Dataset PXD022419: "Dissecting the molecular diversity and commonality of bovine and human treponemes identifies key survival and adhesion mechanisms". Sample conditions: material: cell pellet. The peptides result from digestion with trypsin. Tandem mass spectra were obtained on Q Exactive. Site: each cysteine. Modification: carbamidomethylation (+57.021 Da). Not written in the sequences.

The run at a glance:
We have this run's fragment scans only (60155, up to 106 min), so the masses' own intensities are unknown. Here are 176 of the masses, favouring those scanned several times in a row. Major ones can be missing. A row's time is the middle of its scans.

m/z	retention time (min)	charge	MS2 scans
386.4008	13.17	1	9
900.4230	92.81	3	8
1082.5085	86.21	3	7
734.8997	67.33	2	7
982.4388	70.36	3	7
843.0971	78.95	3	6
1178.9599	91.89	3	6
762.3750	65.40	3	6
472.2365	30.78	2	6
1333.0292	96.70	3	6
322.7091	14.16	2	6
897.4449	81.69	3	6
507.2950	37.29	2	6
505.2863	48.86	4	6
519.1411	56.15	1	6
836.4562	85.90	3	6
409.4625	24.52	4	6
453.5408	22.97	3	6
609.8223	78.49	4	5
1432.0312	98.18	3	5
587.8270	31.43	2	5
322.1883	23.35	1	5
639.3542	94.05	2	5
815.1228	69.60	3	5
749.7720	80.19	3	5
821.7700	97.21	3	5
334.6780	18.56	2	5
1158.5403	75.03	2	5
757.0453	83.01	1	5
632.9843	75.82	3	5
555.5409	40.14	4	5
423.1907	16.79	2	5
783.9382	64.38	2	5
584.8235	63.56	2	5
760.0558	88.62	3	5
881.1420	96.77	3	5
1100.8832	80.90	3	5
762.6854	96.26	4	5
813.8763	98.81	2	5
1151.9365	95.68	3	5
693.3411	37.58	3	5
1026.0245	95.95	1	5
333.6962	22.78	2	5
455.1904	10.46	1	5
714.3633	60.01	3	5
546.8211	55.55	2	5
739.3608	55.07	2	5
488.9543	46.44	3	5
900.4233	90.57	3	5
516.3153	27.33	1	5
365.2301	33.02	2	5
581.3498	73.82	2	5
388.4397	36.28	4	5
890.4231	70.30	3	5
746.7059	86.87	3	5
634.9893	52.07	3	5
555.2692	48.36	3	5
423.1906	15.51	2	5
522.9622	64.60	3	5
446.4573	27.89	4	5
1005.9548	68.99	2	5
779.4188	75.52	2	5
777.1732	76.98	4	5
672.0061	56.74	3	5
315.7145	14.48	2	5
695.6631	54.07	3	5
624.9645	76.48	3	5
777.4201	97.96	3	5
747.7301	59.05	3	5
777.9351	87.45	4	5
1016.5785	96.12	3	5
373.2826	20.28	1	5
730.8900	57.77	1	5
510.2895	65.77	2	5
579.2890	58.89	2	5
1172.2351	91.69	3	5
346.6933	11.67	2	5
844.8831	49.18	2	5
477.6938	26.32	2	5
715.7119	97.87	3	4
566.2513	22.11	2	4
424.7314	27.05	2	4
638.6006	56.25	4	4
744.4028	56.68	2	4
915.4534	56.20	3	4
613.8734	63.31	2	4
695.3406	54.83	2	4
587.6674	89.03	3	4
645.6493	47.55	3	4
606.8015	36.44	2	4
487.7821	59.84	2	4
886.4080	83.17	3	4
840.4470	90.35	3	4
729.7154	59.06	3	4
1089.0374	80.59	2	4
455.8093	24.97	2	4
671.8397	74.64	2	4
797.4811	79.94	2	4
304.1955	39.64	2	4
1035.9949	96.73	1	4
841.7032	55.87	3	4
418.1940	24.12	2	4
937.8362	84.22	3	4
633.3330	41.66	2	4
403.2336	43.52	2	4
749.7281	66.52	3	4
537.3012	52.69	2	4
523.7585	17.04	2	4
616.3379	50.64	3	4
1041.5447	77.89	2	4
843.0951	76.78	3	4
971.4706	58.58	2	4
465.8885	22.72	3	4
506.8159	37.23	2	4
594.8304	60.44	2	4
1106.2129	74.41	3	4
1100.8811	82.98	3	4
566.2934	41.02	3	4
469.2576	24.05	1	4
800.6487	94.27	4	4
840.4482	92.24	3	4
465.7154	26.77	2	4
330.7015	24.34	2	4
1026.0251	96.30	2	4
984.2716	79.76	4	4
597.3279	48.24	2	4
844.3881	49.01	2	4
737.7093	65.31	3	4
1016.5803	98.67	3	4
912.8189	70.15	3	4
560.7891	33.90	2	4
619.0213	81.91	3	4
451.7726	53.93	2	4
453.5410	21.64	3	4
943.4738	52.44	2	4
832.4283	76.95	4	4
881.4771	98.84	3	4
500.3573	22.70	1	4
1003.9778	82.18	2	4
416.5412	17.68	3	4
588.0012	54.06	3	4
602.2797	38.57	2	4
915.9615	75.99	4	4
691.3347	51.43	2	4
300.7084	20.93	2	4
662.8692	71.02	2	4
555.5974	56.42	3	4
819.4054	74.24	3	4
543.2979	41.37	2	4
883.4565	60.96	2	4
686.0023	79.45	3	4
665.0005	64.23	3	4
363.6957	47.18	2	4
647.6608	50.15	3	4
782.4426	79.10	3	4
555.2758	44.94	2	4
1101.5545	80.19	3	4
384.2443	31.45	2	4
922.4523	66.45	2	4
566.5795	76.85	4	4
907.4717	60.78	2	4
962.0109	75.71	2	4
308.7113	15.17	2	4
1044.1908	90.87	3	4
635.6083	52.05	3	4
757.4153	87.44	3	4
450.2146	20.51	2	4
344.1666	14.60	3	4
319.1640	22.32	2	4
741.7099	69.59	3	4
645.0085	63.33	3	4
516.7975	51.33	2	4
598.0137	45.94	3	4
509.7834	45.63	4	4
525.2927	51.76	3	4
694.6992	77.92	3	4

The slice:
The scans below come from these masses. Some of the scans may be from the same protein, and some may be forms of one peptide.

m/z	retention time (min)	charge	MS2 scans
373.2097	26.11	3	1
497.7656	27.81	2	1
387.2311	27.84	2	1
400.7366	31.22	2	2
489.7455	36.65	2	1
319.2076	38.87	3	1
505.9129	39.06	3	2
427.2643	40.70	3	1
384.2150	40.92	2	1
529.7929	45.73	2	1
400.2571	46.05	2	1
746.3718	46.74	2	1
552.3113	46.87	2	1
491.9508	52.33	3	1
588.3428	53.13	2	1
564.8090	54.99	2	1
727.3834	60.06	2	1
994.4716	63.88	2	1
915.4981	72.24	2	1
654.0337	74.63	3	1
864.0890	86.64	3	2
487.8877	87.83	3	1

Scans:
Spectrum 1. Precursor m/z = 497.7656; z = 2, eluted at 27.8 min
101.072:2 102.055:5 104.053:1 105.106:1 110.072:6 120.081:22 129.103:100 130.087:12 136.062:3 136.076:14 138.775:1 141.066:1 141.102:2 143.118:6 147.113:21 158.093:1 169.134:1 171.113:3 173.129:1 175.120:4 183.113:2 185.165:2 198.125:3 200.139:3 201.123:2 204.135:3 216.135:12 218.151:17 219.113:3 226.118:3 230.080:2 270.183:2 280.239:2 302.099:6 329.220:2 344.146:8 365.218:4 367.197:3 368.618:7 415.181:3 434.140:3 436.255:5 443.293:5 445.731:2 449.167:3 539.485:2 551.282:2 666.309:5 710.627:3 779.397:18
Peptide candidates:
#1 SKLDDAFAK (secure)
Source protein: Hexokinase (FUT82_04650, A0A0B7GQK8, Treponema phagedenis)
Ion assignments: 129.103 (y1-H2O+), 120.081 (immonium F), 147.113 (y1+), 779.397 (y7+), 218.151 (y2+), 130.087 (y1-NH3+), 216.135 (b2+), 344.146 (internal LDD), 302.099 (internal DDA), 666.309 (y6+), 436.255 (y4+), 365.218 (y3+), 198.125 (b2-H2O+), 415.181 (internal LDDA), 200.139 (y2-H2O+), 449.167 (internal DDAF), 551.282 (y5+), 329.220 (b3+), 445.731 (y8-NH3++), 201.123 (y2-NH3+)

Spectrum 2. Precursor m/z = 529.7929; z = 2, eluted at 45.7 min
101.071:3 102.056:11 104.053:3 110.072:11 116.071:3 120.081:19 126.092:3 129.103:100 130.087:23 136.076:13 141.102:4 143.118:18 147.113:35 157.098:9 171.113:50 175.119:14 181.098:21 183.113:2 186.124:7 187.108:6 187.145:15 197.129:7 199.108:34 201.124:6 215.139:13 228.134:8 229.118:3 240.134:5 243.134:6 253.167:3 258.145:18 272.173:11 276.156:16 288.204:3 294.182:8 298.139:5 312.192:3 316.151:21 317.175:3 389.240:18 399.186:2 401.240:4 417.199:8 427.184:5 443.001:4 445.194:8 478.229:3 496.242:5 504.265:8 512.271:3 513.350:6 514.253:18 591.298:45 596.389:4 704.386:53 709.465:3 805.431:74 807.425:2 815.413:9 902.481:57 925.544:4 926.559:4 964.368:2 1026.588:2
Peptide candidates:
#1 GVPTISDLEK (secure)
Source protein: Hexokinase (FUT82_04650, A0A0B7GQK8, Treponema phagedenis)
Ion assignments: 129.103 (a2+), 805.431 (y7+), 902.481 (y8+), 704.386 (y6+), 171.113 (internal PT-CO), 591.298 (y5+), 147.113 (y1+), 199.108 (internal PT), 130.087 (y1-NH3+), 316.151 (internal ISD), 181.098 (internal PT-H2O), 389.240 (y3+), 514.253 (internal PTISD), 258.145 (y2-H2O+), 276.156 (y2+), 187.145 (internal TI-CO), 215.139 (internal TI), 102.056 (immonium E), 157.098 (b2+), 417.199 (internal TISD), 294.182 (internal PTI-H2O), 504.265 (y4+), 445.194 (internal SDLE), 197.129 (internal VP), 201.124 (internal IS), 243.134 (internal LE), 298.139 (internal ISD-H2O), 312.192 (internal PTI), 229.118 (internal DL), 183.113 (internal IS-H2O)

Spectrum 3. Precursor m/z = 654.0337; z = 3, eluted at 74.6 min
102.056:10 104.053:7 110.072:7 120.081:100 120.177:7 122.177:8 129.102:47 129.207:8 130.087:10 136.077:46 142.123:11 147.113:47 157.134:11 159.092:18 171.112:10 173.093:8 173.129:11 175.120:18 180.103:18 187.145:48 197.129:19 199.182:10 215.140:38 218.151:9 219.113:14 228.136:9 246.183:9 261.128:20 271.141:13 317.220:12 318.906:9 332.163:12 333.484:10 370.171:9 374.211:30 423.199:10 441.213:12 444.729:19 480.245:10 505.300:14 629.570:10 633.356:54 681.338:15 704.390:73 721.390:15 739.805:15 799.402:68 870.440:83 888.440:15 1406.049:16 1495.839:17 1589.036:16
Peptide candidates:
#1 IM[Oxidation]LLNDTAAALLAGASTAVK (probable)
Source protein: Hexokinase (FUT82_04650, A0A0B7GQK8, Treponema phagedenis)
Ion assignments: 870.440 (b8-H2O+), 704.390 (y8+), 799.402 (b7-H2O+), 633.356 (y7+), 147.113 (y1+), 129.102 (y1-H2O+), 374.211 (b3+), 261.128 (b2+), 197.129 (b2-CH4SO+), 505.300 (y5+), 317.220 (y3+), 130.087 (y1-NH3+), 246.183 (y2+), 104.053 (immonium M)

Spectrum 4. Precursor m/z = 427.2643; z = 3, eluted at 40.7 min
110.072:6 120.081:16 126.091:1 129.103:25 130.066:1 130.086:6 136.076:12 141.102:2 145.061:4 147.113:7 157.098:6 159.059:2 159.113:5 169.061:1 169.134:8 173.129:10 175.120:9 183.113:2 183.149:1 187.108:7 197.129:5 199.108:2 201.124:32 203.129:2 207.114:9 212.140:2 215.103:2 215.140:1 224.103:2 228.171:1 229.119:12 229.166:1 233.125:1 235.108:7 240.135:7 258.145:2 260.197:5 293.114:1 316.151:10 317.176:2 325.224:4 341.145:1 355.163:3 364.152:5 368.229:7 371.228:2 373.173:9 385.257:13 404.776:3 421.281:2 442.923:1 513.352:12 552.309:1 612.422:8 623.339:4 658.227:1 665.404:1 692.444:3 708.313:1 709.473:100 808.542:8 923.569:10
Peptide candidates:
#1 VGSLDVPVKPLR (secure)
Source protein: FemAB family protein (FUT82_01010, A0A0B7GVV3, Treponema phagedenis)
Ion assignments: 709.473 (y6+), 201.124 (internal SL), 129.103 (a2+), 385.257 (y3+), 513.352 (y4+), 229.119 (internal LD), 923.569 (y8+), 173.129 (internal SL-CO), 316.151 (internal SLD), 175.120 (y1+), 373.173 (internal GSLD), 612.422 (y5+), 808.542 (y7+), 169.134 (internal VP-CO), 240.135 (internal GSL-H2O), 368.229 (y3-NH3+), 187.108 (internal DV-CO), 157.098 (b2+), 197.129 (internal VP), 325.224 (internal PVK), 145.061 (internal GS), 692.444 (y6-NH3+), 404.776 (y7++), 183.113 (internal SL-H2O), 258.145 (internal GSL), 215.103 (internal DV), 228.171 (internal VK)

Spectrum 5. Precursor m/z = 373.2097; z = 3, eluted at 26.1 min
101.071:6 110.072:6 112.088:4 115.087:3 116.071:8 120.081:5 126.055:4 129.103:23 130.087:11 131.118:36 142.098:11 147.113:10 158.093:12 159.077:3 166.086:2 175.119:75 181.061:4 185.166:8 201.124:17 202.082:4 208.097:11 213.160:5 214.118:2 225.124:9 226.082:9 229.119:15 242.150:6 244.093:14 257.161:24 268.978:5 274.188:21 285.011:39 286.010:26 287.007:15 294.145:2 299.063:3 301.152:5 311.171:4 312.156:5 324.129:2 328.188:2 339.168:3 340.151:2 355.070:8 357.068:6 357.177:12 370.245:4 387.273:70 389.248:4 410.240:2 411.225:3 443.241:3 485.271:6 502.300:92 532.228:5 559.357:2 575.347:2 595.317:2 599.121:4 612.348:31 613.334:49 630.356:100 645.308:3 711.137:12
Peptide candidates: unknown

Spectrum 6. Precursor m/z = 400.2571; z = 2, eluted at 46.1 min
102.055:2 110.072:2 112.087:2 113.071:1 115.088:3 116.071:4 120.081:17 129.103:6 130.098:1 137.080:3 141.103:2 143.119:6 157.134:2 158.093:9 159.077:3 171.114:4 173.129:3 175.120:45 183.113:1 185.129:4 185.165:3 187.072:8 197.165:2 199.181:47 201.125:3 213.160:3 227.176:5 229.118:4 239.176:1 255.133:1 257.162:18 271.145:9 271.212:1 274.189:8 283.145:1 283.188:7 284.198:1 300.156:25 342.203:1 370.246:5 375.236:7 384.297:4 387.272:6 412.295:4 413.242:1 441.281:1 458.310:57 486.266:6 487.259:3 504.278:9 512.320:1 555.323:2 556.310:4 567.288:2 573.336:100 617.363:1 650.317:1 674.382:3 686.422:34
Peptide candidates:
#1 LLDALVR (secure)
Source protein: Hexokinase (FUT82_04650, A0A0B7GQK8, Treponema phagedenis)
Ion assignments: 573.336 (y5+), 458.310 (y4+), 199.181 (a2+), 175.120 (y1+), 686.422 (y6+), 300.156 (internal LDA), 257.162 (y2-NH3+), 158.093 (y1-NH3+), 187.072 (internal DA), 274.189 (y2+), 387.272 (y3+), 370.246 (y3-NH3+), 227.176 (b2+), 185.129 (internal AL), 556.310 (y5-NH3+), 229.118 (internal LD), 159.077 (internal DA-CO), 185.165 (internal LV-CO), 213.160 (internal LV), 201.125 (internal LD-CO), 112.087 (immonium R-NH3), 555.323 (y5-H2O+), 157.134 (internal AL-CO), 441.281 (y4-NH3+), 342.203 (b3+), 284.198 (internal ALV), 413.242 (b4+)

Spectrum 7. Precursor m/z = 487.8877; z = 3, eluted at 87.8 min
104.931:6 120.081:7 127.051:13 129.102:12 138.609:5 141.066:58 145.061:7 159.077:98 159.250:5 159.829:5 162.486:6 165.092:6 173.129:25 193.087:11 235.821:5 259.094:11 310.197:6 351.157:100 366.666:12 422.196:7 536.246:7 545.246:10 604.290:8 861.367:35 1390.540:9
Peptide candidates: unassigned

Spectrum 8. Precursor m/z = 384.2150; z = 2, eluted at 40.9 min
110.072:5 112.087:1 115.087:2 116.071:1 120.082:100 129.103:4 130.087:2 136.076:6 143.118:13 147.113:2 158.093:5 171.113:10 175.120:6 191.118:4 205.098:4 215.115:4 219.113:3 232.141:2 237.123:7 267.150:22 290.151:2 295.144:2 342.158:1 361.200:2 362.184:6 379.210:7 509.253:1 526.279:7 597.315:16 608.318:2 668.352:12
Peptide candidates:
#1 VAAFFGR (secure)
Source protein: Hexokinase (FUT82_04650, A0A0B7GQK8, Treponema phagedenis)
Ion assignments: 120.082 (immonium F), 267.150 (internal FF-CO), 597.315 (y5+), 143.118 (a2+), 668.352 (y6+), 171.113 (b2+), 526.279 (y4+), 379.210 (y3+), 175.120 (y1+), 362.184 (y3-NH3+), 158.093 (y1-NH3+), 191.118 (internal AF-CO), 215.115 (y2-NH3+), 205.098 (internal FG), 219.113 (internal AF), 232.141 (y2+), 290.151 (internal AAF), 295.144 (internal FF), 361.200 (y3-H2O+), 112.087 (immonium R-NH3), 509.253 (y4-NH3+)

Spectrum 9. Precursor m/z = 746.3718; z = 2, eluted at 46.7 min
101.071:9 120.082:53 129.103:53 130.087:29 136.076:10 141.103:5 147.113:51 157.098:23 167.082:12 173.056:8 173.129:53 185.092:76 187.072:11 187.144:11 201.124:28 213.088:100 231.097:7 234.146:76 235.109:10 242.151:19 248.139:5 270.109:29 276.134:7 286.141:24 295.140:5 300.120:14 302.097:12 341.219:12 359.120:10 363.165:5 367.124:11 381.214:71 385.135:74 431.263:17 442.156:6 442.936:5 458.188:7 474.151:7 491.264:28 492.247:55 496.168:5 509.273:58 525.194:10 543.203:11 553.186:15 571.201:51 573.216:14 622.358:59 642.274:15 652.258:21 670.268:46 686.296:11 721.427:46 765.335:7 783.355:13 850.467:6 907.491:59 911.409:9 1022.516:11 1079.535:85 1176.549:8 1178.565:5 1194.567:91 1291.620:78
Peptide candidates:
#1 ISPDGDGEVIQFSK (secure)
Source protein: Hexokinase (FUT82_04650, A0A0B7GQK8, Treponema phagedenis)
Ion assignments: 213.088 (internal PD), 1194.567 (y11+), 1079.535 (y10+), 1291.620 (y12+), 185.092 (internal SP), 234.146 (y2+), 385.135 (internal PDGD), 381.214 (y3+), 622.358 (y5+), 907.491 (y8+), 509.273 (y4+), 492.247 (y4-NH3+), 120.082 (immonium F), 173.129 (a2+), 129.103 (y1-H2O+), 147.113 (y1+), 571.201 (internal PDGDGE), 721.427 (y6+), 130.087 (y1-NH3+), 270.109 (internal PDG), 201.124 (b2+), 491.264 (y4-H2O+), 286.141 (internal GEV), 157.098 (internal SP-CO), 242.151 (internal IQ), 642.274 (b7+), 300.120 (internal SPD), 167.082 (internal SP-H2O), 341.219 (internal VIQ), 302.097 (internal DGE), 187.072 (internal GE), 1022.516 (y9+), 235.109 (internal FS), 359.120 (internal GDGE), 101.071 (immonium Q), 173.056 (internal DG), 1176.549 (y11-H2O+), 276.134 (internal QF), 850.467 (y7+), 442.156 (internal PDGDG), 248.139 (internal QF-CO), 363.165 (internal QFS)

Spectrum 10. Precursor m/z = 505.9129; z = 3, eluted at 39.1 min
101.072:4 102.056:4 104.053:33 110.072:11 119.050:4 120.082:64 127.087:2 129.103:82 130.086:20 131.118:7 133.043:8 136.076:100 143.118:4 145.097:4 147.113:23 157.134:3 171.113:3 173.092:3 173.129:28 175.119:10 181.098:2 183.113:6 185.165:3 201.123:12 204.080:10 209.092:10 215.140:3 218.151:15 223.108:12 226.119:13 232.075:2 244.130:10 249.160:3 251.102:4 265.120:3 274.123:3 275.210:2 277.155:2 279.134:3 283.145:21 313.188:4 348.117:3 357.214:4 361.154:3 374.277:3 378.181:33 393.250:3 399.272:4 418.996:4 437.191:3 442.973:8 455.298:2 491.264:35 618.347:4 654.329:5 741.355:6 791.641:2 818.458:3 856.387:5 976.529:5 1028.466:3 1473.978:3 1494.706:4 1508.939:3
Peptide candidates:
#1 MDKITADSYLCAK (secure)
Source protein: V-type ATPase subunit (FUT82_06445, A0A0B7GVV1, Treponema phagedenis)
Ion assignments: 136.076 (immonium Y), 129.103 (y1-H2O+), 491.264 (y4+), 104.053 (immonium M), 378.181 (y3+), 147.113 (y1+), 130.086 (y1-NH3+), 218.151 (y2+), 201.123 (y2-NH3+), 223.108 (internal SY-CO), 244.130 (internal DK), 204.080 (internal CA-CO), 133.043 (immonium C(cam)), 741.355 (y6+), 654.329 (y5+), 856.387 (y7+), 357.214 (internal DKI), 251.102 (internal SY), 145.097 (internal TA-CO), 173.092 (internal TA), 274.123 (internal LC), 361.154 (y3-NH3+), 249.160 (internal YL-CO), 215.140 (internal IT), 1028.466 (y9+), 277.155 (internal YL), 232.075 (internal CA)
Probably co-isolated: FYEPSASLDEVKK (3+, m/z 504.93): 275.210 (y2+), 374.277 (y3+), 618.347 (y5+), 818.458 (y7+), 976.529 (y9+)

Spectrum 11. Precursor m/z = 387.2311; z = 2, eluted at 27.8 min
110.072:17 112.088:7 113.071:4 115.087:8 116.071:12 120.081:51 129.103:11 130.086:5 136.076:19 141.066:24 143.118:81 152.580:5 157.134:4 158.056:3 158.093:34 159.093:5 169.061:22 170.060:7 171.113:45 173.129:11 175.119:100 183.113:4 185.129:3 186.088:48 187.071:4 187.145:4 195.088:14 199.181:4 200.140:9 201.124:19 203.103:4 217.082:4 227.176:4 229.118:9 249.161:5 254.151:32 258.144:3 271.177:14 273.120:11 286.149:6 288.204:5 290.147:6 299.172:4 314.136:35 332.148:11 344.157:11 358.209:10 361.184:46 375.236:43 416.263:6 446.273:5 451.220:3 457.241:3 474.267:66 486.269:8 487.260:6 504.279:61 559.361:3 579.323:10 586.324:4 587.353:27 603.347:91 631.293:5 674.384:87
Peptide candidates:
#1 VAVESLR (secure)
Source protein: V-type ATPase subunit (FUT82_06445, A0A0B7GVV1, Treponema phagedenis)
Ion assignments: 175.119 (y1+), 603.347 (y5+), 674.384 (y6+), 143.118 (a2+), 504.279 (y4+), 171.113 (b2+), 375.236 (y3+), 158.093 (y1-NH3+), 201.124 (internal SL), 271.177 (y2-NH3+), 173.129 (internal SL-CO), 358.209 (y3-NH3+), 229.118 (internal VE), 486.269 (y4-H2O+), 112.088 (immonium R-NH3), 288.204 (y2+), 586.324 (y5-NH3+), 183.113 (internal SL-H2O), 217.082 (internal ES)
Probably co-isolated: ANILADR (2+, m/z 386.72): 186.088 (b2+), 290.147 (y2+), 299.172 (b3+), 361.184 (y3+), 474.267 (y4+), 587.353 (y5+)

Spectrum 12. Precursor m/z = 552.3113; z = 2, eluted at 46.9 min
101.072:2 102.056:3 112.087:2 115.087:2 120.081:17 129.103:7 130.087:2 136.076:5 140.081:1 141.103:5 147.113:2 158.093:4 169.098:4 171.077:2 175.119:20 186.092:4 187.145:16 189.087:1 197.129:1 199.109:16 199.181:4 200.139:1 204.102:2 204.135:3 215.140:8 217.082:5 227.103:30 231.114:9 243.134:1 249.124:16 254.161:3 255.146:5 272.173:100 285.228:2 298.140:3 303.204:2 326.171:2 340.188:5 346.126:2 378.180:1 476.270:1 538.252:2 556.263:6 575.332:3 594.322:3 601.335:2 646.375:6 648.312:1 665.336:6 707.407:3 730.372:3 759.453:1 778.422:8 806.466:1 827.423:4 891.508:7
Peptide candidates:
#1 APEVIGSFVGK (probable)
Source protein: Hexokinase (FUT82_04650, A0A0B7GQK8, Treponema phagedenis)
Ion assignments: 120.081 (immonium F), 129.103 (y1-H2O+), 141.103 (a2+), 169.098 (b2+), 102.056 (immonium E), 204.135 (y2+), 707.407 (y7+), 298.140 (b3+), 594.322 (y6+), 147.113 (y1+), 130.087 (y1-NH3+), 303.204 (y3+), 806.466 (y8+)

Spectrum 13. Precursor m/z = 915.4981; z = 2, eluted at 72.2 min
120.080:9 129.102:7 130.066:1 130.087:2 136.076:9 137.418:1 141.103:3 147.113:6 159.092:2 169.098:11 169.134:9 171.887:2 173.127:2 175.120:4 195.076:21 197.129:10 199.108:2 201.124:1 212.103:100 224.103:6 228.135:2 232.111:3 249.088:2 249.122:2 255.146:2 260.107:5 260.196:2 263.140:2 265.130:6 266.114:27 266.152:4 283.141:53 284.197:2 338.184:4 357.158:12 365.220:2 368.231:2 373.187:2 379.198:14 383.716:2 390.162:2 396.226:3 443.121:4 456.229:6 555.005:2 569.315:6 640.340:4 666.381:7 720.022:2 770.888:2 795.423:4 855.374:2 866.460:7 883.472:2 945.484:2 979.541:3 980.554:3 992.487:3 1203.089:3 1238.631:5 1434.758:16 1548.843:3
Peptide candidates:
#1 NPALPVCVLAEGTTFLK (secure)
Source protein: Hexokinase (FUT82_04650, A0A0B7GQK8, Treponema phagedenis)
Ion assignments: 212.103 (b2+), 283.141 (b3+), 266.114 (b3-NH3+), 195.076 (b2-NH3+), 1434.758 (y13+), 379.198 (b4-NH3+), 357.158 (internal PVC), 169.098 (internal PA), 197.129 (internal PV), 169.134 (internal PV-CO), 120.080 (immonium F), 866.460 (y8+), 666.381 (y6+), 129.102 (y1-H2O+), 456.229 (internal PVCV), 147.113 (y1+), 265.130 (b3-H2O+), 260.107 (internal VC), 1238.631 (y11+), 795.423 (y7+), 141.103 (internal PA-CO), 979.541 (y9+), 396.226 (b4+), 232.111 (internal VC-CO), 368.231 (a4+), 130.087 (y1-NH3+), 255.146 (a3+), 373.187 (internal CVL), 260.196 (y2+), 249.122 (internal TF), 284.197 (internal VLA)

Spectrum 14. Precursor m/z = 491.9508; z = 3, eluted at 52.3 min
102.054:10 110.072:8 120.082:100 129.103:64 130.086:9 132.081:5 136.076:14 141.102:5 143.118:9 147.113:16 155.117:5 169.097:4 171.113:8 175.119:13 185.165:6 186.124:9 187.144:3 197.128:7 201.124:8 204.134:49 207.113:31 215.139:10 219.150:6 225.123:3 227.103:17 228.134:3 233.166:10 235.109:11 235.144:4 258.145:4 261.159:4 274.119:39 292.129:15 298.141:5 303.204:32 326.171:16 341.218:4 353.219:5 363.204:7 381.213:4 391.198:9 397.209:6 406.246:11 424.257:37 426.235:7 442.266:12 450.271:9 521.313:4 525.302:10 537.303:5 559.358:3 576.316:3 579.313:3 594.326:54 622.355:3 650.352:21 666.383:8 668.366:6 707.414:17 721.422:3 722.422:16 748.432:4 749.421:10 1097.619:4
Relative to scan 12, this peptide measures about 370.22 Da heavier. Shared peaks include that scan's y1+, y2+, y3+, y6+ and y7+. Moved by the same mass: scan 12's b3+ to 668.366 (b6+ here).
Peptide candidates:
#1 EIKAPEVIGSFVGK (secure)
Source protein: Hexokinase (FUT82_04650, A0A0B7GQK8, Treponema phagedenis)
Ion assignments: 120.082 (immonium F), 129.103 (y1-H2O+), 594.326 (y6+), 204.134 (y2+), 274.119 (internal GSF-H2O), 424.257 (b4-H2O+), 303.204 (y3+), 207.113 (internal SF-CO), 650.352 (b6-H2O+), 707.414 (y7+), 227.103 (internal PE), 147.113 (y1+), 326.171 (b6-NH3++), 292.129 (internal GSF), 442.266 (b4+), 235.109 (internal SF), 102.054 (a1+), 215.139 (a2+), 749.421 (b7-H2O+), 391.198 (internal GSFV), 143.118 (internal IG-CO), 186.124 (y2-H2O+), 130.086 (y1-NH3+), 450.271 (y4+), 171.113 (internal IG), 426.235 (internal KAPE), 397.209 (internal APEV), 668.366 (b6+), 298.141 (internal APE), 353.219 (b3-H2O+), 537.303 (y5+), 141.102 (internal AP-CO), 258.145 (internal IGS), 169.097 (internal AP), 521.313 (b5-H2O+), 261.159 (b5-H2O++), 225.123 (b2-H2O+), 576.316 (y6-H2O+)

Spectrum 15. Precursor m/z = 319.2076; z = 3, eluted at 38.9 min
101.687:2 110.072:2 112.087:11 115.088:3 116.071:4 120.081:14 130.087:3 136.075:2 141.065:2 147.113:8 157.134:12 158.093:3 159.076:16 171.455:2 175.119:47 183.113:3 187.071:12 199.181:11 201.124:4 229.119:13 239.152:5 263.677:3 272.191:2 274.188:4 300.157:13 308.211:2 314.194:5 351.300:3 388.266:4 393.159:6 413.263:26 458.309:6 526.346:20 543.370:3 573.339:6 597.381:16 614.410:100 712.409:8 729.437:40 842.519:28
Against scan 6, the neutral mass is about 156.10 Da heavier. The peaks in common include scan 6's y1+. Shifted by that mass: that scan's y3+ to 543.370 (y4+ here), y4+ to 614.410 (y5+ here), y5+ to 729.437 (y6+ here), y6+ to 842.519 (y7+ here).
Peptide candidates:
#1 LLDALVRR (secure)
Source protein: Hexokinase (FUT82_04650, A0A0B7GQK8, Treponema phagedenis)
Ion assignments: 614.410 (y5+), 175.119 (y1+), 729.437 (y6+), 842.519 (y7+), 413.263 (y3-NH3+), 526.346 (y4-NH3+), 159.076 (internal DA-CO), 597.381 (y5-NH3+), 229.119 (internal LD), 300.157 (internal LDA), 187.071 (internal DA), 112.087 (immonium R-NH3), 199.181 (a2+), 712.409 (y6-NH3+), 314.194 (y2-NH3+), 201.124 (internal LD-CO), 543.370 (y4+), 158.093 (y1-NH3+), 263.677 (y4-NH3++), 272.191 (y4++)

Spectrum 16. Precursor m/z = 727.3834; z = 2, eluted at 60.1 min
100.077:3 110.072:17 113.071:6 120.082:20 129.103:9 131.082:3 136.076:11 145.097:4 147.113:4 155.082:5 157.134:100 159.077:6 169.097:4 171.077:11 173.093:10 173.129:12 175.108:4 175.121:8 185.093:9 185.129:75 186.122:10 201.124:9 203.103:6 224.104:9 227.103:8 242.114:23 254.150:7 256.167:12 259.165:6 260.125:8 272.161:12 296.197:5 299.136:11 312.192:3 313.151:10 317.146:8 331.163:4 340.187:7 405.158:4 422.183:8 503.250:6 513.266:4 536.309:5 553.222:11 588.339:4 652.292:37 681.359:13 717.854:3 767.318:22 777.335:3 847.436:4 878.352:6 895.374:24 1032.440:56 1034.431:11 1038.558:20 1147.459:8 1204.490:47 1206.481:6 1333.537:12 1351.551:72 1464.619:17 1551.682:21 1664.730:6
Peptide candidates:
#1 TTNVPEIYLFEK (probable)
Source protein: Hexokinase (FUT82_04650, A0A0B7GQK8, Treponema phagedenis)
Ion assignments: 1038.558 (y8+), 120.082 (immonium F), 681.359 (y5-H2O+), 299.136 (b3-H2O+), 136.076 (immonium Y), 129.103 (y1-H2O+), 185.093 (b2-H2O+), 317.146 (b3+), 203.103 (b2+), 536.309 (y4+), 513.266 (b5+), 147.113 (y1+), 175.108 (a2+)
Probably co-isolated: ALATSALSIFGDHQDVMSCR (3+, m/z 727.02): 175.121 (y1+), 185.129 (b2+), 256.167 (b3+), 422.183 (y3+), 553.222 (y4+), 652.292 (y5+), 767.318 (y6+), 895.374 (y7+), 1032.440 (y8+), 1147.459 (y9+), 1204.490 (y10+), 1351.551 (y11+)

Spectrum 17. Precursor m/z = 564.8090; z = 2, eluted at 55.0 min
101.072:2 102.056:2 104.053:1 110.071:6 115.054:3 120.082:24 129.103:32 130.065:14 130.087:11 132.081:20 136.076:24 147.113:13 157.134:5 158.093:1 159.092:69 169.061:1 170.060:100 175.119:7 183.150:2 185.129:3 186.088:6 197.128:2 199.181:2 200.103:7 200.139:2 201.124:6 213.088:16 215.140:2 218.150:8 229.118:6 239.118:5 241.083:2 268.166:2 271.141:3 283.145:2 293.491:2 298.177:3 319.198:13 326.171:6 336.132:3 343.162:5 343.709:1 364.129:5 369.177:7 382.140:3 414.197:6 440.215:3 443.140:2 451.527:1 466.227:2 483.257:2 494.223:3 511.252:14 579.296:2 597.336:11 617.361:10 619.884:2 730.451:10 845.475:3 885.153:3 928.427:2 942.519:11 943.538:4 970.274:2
Peptide candidates:
#1 WPDINAITAK (secure)
Source protein: V-type ATPase subunit (FUT82_06445, A0A0B7GVV1, Treponema phagedenis)
Ion assignments: 159.092 (immonium W), 129.103 (y1-H2O+), 511.252 (internal PDINA), 147.113 (y1+), 319.198 (y3+), 130.087 (y1-NH3+), 942.519 (y9+), 617.361 (y6+), 730.451 (y7+), 218.150 (y2+), 414.197 (internal DINA), 326.171 (internal PDI), 201.124 (y2-NH3+), 343.162 (internal DIN), 440.215 (internal PDIN), 845.475 (y8+), 200.139 (y2-H2O+)

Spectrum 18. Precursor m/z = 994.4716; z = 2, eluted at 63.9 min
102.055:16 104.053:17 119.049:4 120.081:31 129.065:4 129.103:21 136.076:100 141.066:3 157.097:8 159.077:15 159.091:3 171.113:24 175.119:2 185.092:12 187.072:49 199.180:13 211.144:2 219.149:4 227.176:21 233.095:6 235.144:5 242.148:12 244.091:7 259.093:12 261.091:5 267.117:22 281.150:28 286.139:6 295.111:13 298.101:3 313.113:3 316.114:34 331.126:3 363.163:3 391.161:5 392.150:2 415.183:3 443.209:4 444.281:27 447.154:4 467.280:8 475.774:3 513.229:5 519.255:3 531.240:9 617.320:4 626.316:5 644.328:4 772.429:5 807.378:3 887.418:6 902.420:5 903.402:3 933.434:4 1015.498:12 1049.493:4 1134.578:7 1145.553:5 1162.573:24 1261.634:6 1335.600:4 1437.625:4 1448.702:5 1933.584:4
Peptide candidates:
#1 LGASDSLKNEFVGEEMYV (secure)
Source protein: V-type ATPase subunit (FUT82_06445, A0A0B7GVV1, Treponema phagedenis)
Ion assignments: 136.076 (immonium Y), 187.072 (internal GE), 316.114 (internal GEE), 120.081 (immonium F), 281.150 (y2+), 1162.573 (b11+), 171.113 (b2+), 267.117 (internal MY-CO), 129.103 (internal VG-CO), 104.053 (immonium M), 102.055 (immonium E), 159.077 (internal AS), 295.111 (internal MY), 1015.498 (b10+), 259.093 (internal EE), 242.148 (b3+), 531.240 (b6+), 157.097 (internal VG), 244.091 (internal NE), 1134.578 (a11+), 1261.634 (b12+), 233.095 (internal EM-CO), 286.139 (internal VGE), 1145.553 (b11-NH3+), 513.229 (b6-H2O+), 626.316 (b7-H2O+), 261.091 (internal EM), 391.161 (internal NEF), 772.429 (b8+), 644.328 (b7+), 447.154 (internal GEEM), 129.065 (internal GA), 331.126 (internal GASD), 415.183 (internal VGEE), 519.255 (internal KNEF), 141.066 (internal AS-H2O), 298.101 (internal GEE-H2O)

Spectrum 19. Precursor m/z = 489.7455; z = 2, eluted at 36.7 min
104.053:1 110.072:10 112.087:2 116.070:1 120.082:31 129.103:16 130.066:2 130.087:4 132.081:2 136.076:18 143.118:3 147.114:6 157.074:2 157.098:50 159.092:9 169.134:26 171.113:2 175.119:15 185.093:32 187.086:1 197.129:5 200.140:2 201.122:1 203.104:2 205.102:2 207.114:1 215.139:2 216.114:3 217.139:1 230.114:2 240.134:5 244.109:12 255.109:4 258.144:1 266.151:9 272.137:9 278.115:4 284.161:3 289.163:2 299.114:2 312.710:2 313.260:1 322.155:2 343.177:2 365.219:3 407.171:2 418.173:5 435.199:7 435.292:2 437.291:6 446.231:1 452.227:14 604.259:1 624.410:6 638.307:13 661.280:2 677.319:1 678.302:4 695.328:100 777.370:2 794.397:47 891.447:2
Peptide candidates:
#1 SPVGWYNR (secure)
Source protein: V-type ATPase subunit (FUT82_06445, A0A0B7GVV1, Treponema phagedenis)
Ion assignments: 695.328 (y5+), 157.098 (a2+), 794.397 (y6+), 185.093 (b2+), 169.134 (internal PV-CO), 136.076 (immonium Y), 175.119 (y1+), 452.227 (y3+), 638.307 (y4+), 244.109 (internal GW), 159.092 (immonium W), 266.151 (b3-H2O+), 272.137 (y2-NH3+), 435.199 (y3-NH3+), 197.129 (internal PV), 678.302 (y5-NH3+), 278.115 (internal YN), 284.161 (b3+), 216.114 (internal GW-CO), 112.087 (immonium R-NH3), 289.163 (y2+), 407.171 (internal GWY), 777.370 (y6-NH3+), 891.447 (y7+), 343.177 (internal VGW), 446.231 (y7++)

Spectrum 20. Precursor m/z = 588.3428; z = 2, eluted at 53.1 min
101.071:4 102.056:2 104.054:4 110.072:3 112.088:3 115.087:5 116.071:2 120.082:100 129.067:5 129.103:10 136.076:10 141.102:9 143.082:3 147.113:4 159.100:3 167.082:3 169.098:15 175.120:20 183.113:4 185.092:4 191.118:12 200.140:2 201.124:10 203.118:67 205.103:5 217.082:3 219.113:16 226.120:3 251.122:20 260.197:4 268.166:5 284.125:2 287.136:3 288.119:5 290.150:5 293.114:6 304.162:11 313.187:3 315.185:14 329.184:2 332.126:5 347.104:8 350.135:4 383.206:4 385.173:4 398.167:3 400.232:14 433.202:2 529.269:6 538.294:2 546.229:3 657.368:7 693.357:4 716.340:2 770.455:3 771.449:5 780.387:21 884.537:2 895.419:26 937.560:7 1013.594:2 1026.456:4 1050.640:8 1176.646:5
Peptide candidates:
#1 FAAANIAASVIK (probable)
Source protein: Hexokinase (FUT82_04650, A0A0B7GQK8, Treponema phagedenis)
Ion assignments: 120.082 (immonium F), 219.113 (b2+), 191.118 (a2+), 129.103 (y1-H2O+), 290.150 (b3+), 147.113 (y1+), 260.197 (y2+), 329.184 (internal AASV)
Probably co-isolated: KACDALGADPAVYELLKEPQR (4+, m/z 586.81): 175.120 (y1+), 200.140 (b2+), 400.232 (y3+), 657.368 (y5+), 716.340 (b7+), 770.455 (y6+)

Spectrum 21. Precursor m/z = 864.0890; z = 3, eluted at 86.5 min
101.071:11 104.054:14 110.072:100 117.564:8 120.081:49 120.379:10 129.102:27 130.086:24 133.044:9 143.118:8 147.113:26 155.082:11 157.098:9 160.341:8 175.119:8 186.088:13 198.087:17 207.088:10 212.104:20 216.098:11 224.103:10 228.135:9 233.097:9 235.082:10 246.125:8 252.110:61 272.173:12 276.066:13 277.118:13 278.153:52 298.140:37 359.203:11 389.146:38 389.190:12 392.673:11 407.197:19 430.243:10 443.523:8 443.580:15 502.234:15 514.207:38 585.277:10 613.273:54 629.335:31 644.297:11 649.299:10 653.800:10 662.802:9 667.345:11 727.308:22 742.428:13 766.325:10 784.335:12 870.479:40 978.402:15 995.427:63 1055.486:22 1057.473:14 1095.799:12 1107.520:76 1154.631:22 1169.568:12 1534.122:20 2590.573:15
Peptide candidates:
#1 HNFDVNGPNINTVIDCLLFEMK (secure)
Source protein: Hexokinase (FUT82_04650, A0A0B7GQK8, Treponema phagedenis)
Ion assignments: 110.072 (immonium H), 995.427 (b9+), 252.110 (b2+), 613.273 (b5+), 278.153 (y2+), 120.081 (immonium F), 514.207 (b4+), 389.146 (internal IDC), 298.140 (b5-H2O++), 129.102 (y1-H2O+), 147.113 (y1+), 130.086 (y1-NH3+), 727.308 (b6+), 1055.486 (y8+), 212.104 (internal PN), 407.197 (y3+), 198.087 (internal NT-H2O), 978.402 (b9-NH3+), 502.234 (internal IDCL), 104.054 (immonium M), 277.118 (internal FE), 276.066 (internal DC), 784.335 (b7+), 389.190 (y3-H2O+), 216.098 (internal NT), 667.345 (y5+), 392.673 (b7++), 155.082 (internal GP), 766.325 (b7-H2O+), 585.277 (a5+), 653.800 (b12-NH3++), 235.082 (b2-NH3+), 228.135 (internal NI), 133.044 (immonium C(cam))
Probably co-isolated: TMM[Oxidation]MAAIESATGIINAVQIAQASPR (3+, m/z 864.44): 175.119 (y1+), 233.097 (b2+), 272.173 (y2+), 359.203 (y3+), 430.243 (y4+), 629.335 (y6+), 870.479 (y8+), 1154.631 (y11+)

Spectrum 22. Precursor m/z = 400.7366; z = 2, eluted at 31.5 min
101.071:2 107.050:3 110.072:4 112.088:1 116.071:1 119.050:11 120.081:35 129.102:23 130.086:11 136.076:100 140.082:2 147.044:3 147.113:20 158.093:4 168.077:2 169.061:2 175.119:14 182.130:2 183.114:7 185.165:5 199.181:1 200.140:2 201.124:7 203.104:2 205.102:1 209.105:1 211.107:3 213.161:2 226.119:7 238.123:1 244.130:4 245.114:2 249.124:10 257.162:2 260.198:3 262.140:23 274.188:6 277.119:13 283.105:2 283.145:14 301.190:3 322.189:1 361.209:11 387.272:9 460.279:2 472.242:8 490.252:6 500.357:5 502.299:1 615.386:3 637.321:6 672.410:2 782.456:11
Peptide candidates:
#1 QGDLLVR (probable)
Source protein: FemAB family protein (FUT82_01010, A0A0B7GVV3, Treponema phagedenis)
Ion assignments: 175.119 (y1+), 387.272 (y3+), 274.188 (y2+), 500.357 (y4+), 158.093 (a2+), 615.386 (y5+), 101.071 (a1+), 257.162 (y2-NH3+), 283.105 (b3-H2O+), 672.410 (y6+), 168.077 (b2-H2O+), 169.061 (b2-NH3+), 112.088 (immonium R-NH3)

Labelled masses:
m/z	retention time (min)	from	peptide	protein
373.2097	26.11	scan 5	no label	-
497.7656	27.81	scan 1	SKLDDAFAK	Hexokinase (A0A0B7GQK8)
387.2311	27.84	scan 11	VAVESLR	V-type ATPase subunit (A0A0B7GVV1)
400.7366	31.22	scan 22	QGDLLVR	FemAB family protein (A0A0B7GVV3)
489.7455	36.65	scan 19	SPVGWYNR	V-type ATPase subunit (A0A0B7GVV1)
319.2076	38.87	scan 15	LLDALVRR	Hexokinase (A0A0B7GQK8)
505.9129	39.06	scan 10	MDKITADSYLCAK	V-type ATPase subunit (A0A0B7GVV1)
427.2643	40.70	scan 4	VGSLDVPVKPLR	FemAB family protein (A0A0B7GVV3)
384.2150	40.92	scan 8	VAAFFGR	Hexokinase (A0A0B7GQK8)
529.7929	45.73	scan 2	GVPTISDLEK	Hexokinase (A0A0B7GQK8)
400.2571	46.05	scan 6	LLDALVR	Hexokinase (A0A0B7GQK8)
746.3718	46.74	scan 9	ISPDGDGEVIQFSK	Hexokinase (A0A0B7GQK8)
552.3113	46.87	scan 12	APEVIGSFVGK	Hexokinase (A0A0B7GQK8)
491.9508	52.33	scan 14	EIKAPEVIGSFVGK	Hexokinase (A0A0B7GQK8)
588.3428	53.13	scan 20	FAAANIAASVIK	Hexokinase (A0A0B7GQK8)
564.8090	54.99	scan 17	WPDINAITAK	V-type ATPase subunit (A0A0B7GVV1)
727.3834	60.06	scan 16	TTNVPEIYLFEK	Hexokinase (A0A0B7GQK8)
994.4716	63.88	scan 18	LGASDSLKNEFVGEEMYV	V-type ATPase subunit (A0A0B7GVV1)
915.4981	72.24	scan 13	NPALPVCVLAEGTTFLK	Hexokinase (A0A0B7GQK8)
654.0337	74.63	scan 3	IM[Oxidation]LLNDTAAALLAGASTAVK	Hexokinase (A0A0B7GQK8)
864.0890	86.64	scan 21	HNFDVNGPNINTVIDCLLFEMK	Hexokinase (A0A0B7GQK8)
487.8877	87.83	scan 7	no label	-

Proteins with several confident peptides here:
- Scans 1, 2, 3, 6, 8, 9, 12, 13, 14, 15, 16, 20 and 21: 13 peptides of Hexokinase (FUT82_04650, A0A0B7GQK8, Treponema phagedenis). These scans cover residues 7-35, 92-101, 144-171, 188-207, 264-284, 359-366, 370-381 and 387-403 of its 446 residues.
- Scans 4 and 22: 2 peptides of FemAB family protein (FUT82_01010, A0A0B7GVV3, Treponema phagedenis). These scans cover residues 99-105 and 363-374 of its 402 residues.
- Scans 10, 11, 17, 18 and 19: 5 peptides of V-type ATPase subunit (FUT82_06445, A0A0B7GVV1, Treponema phagedenis). These scans cover residues 1-13, 129-146 and 314-338 of its 338 residues.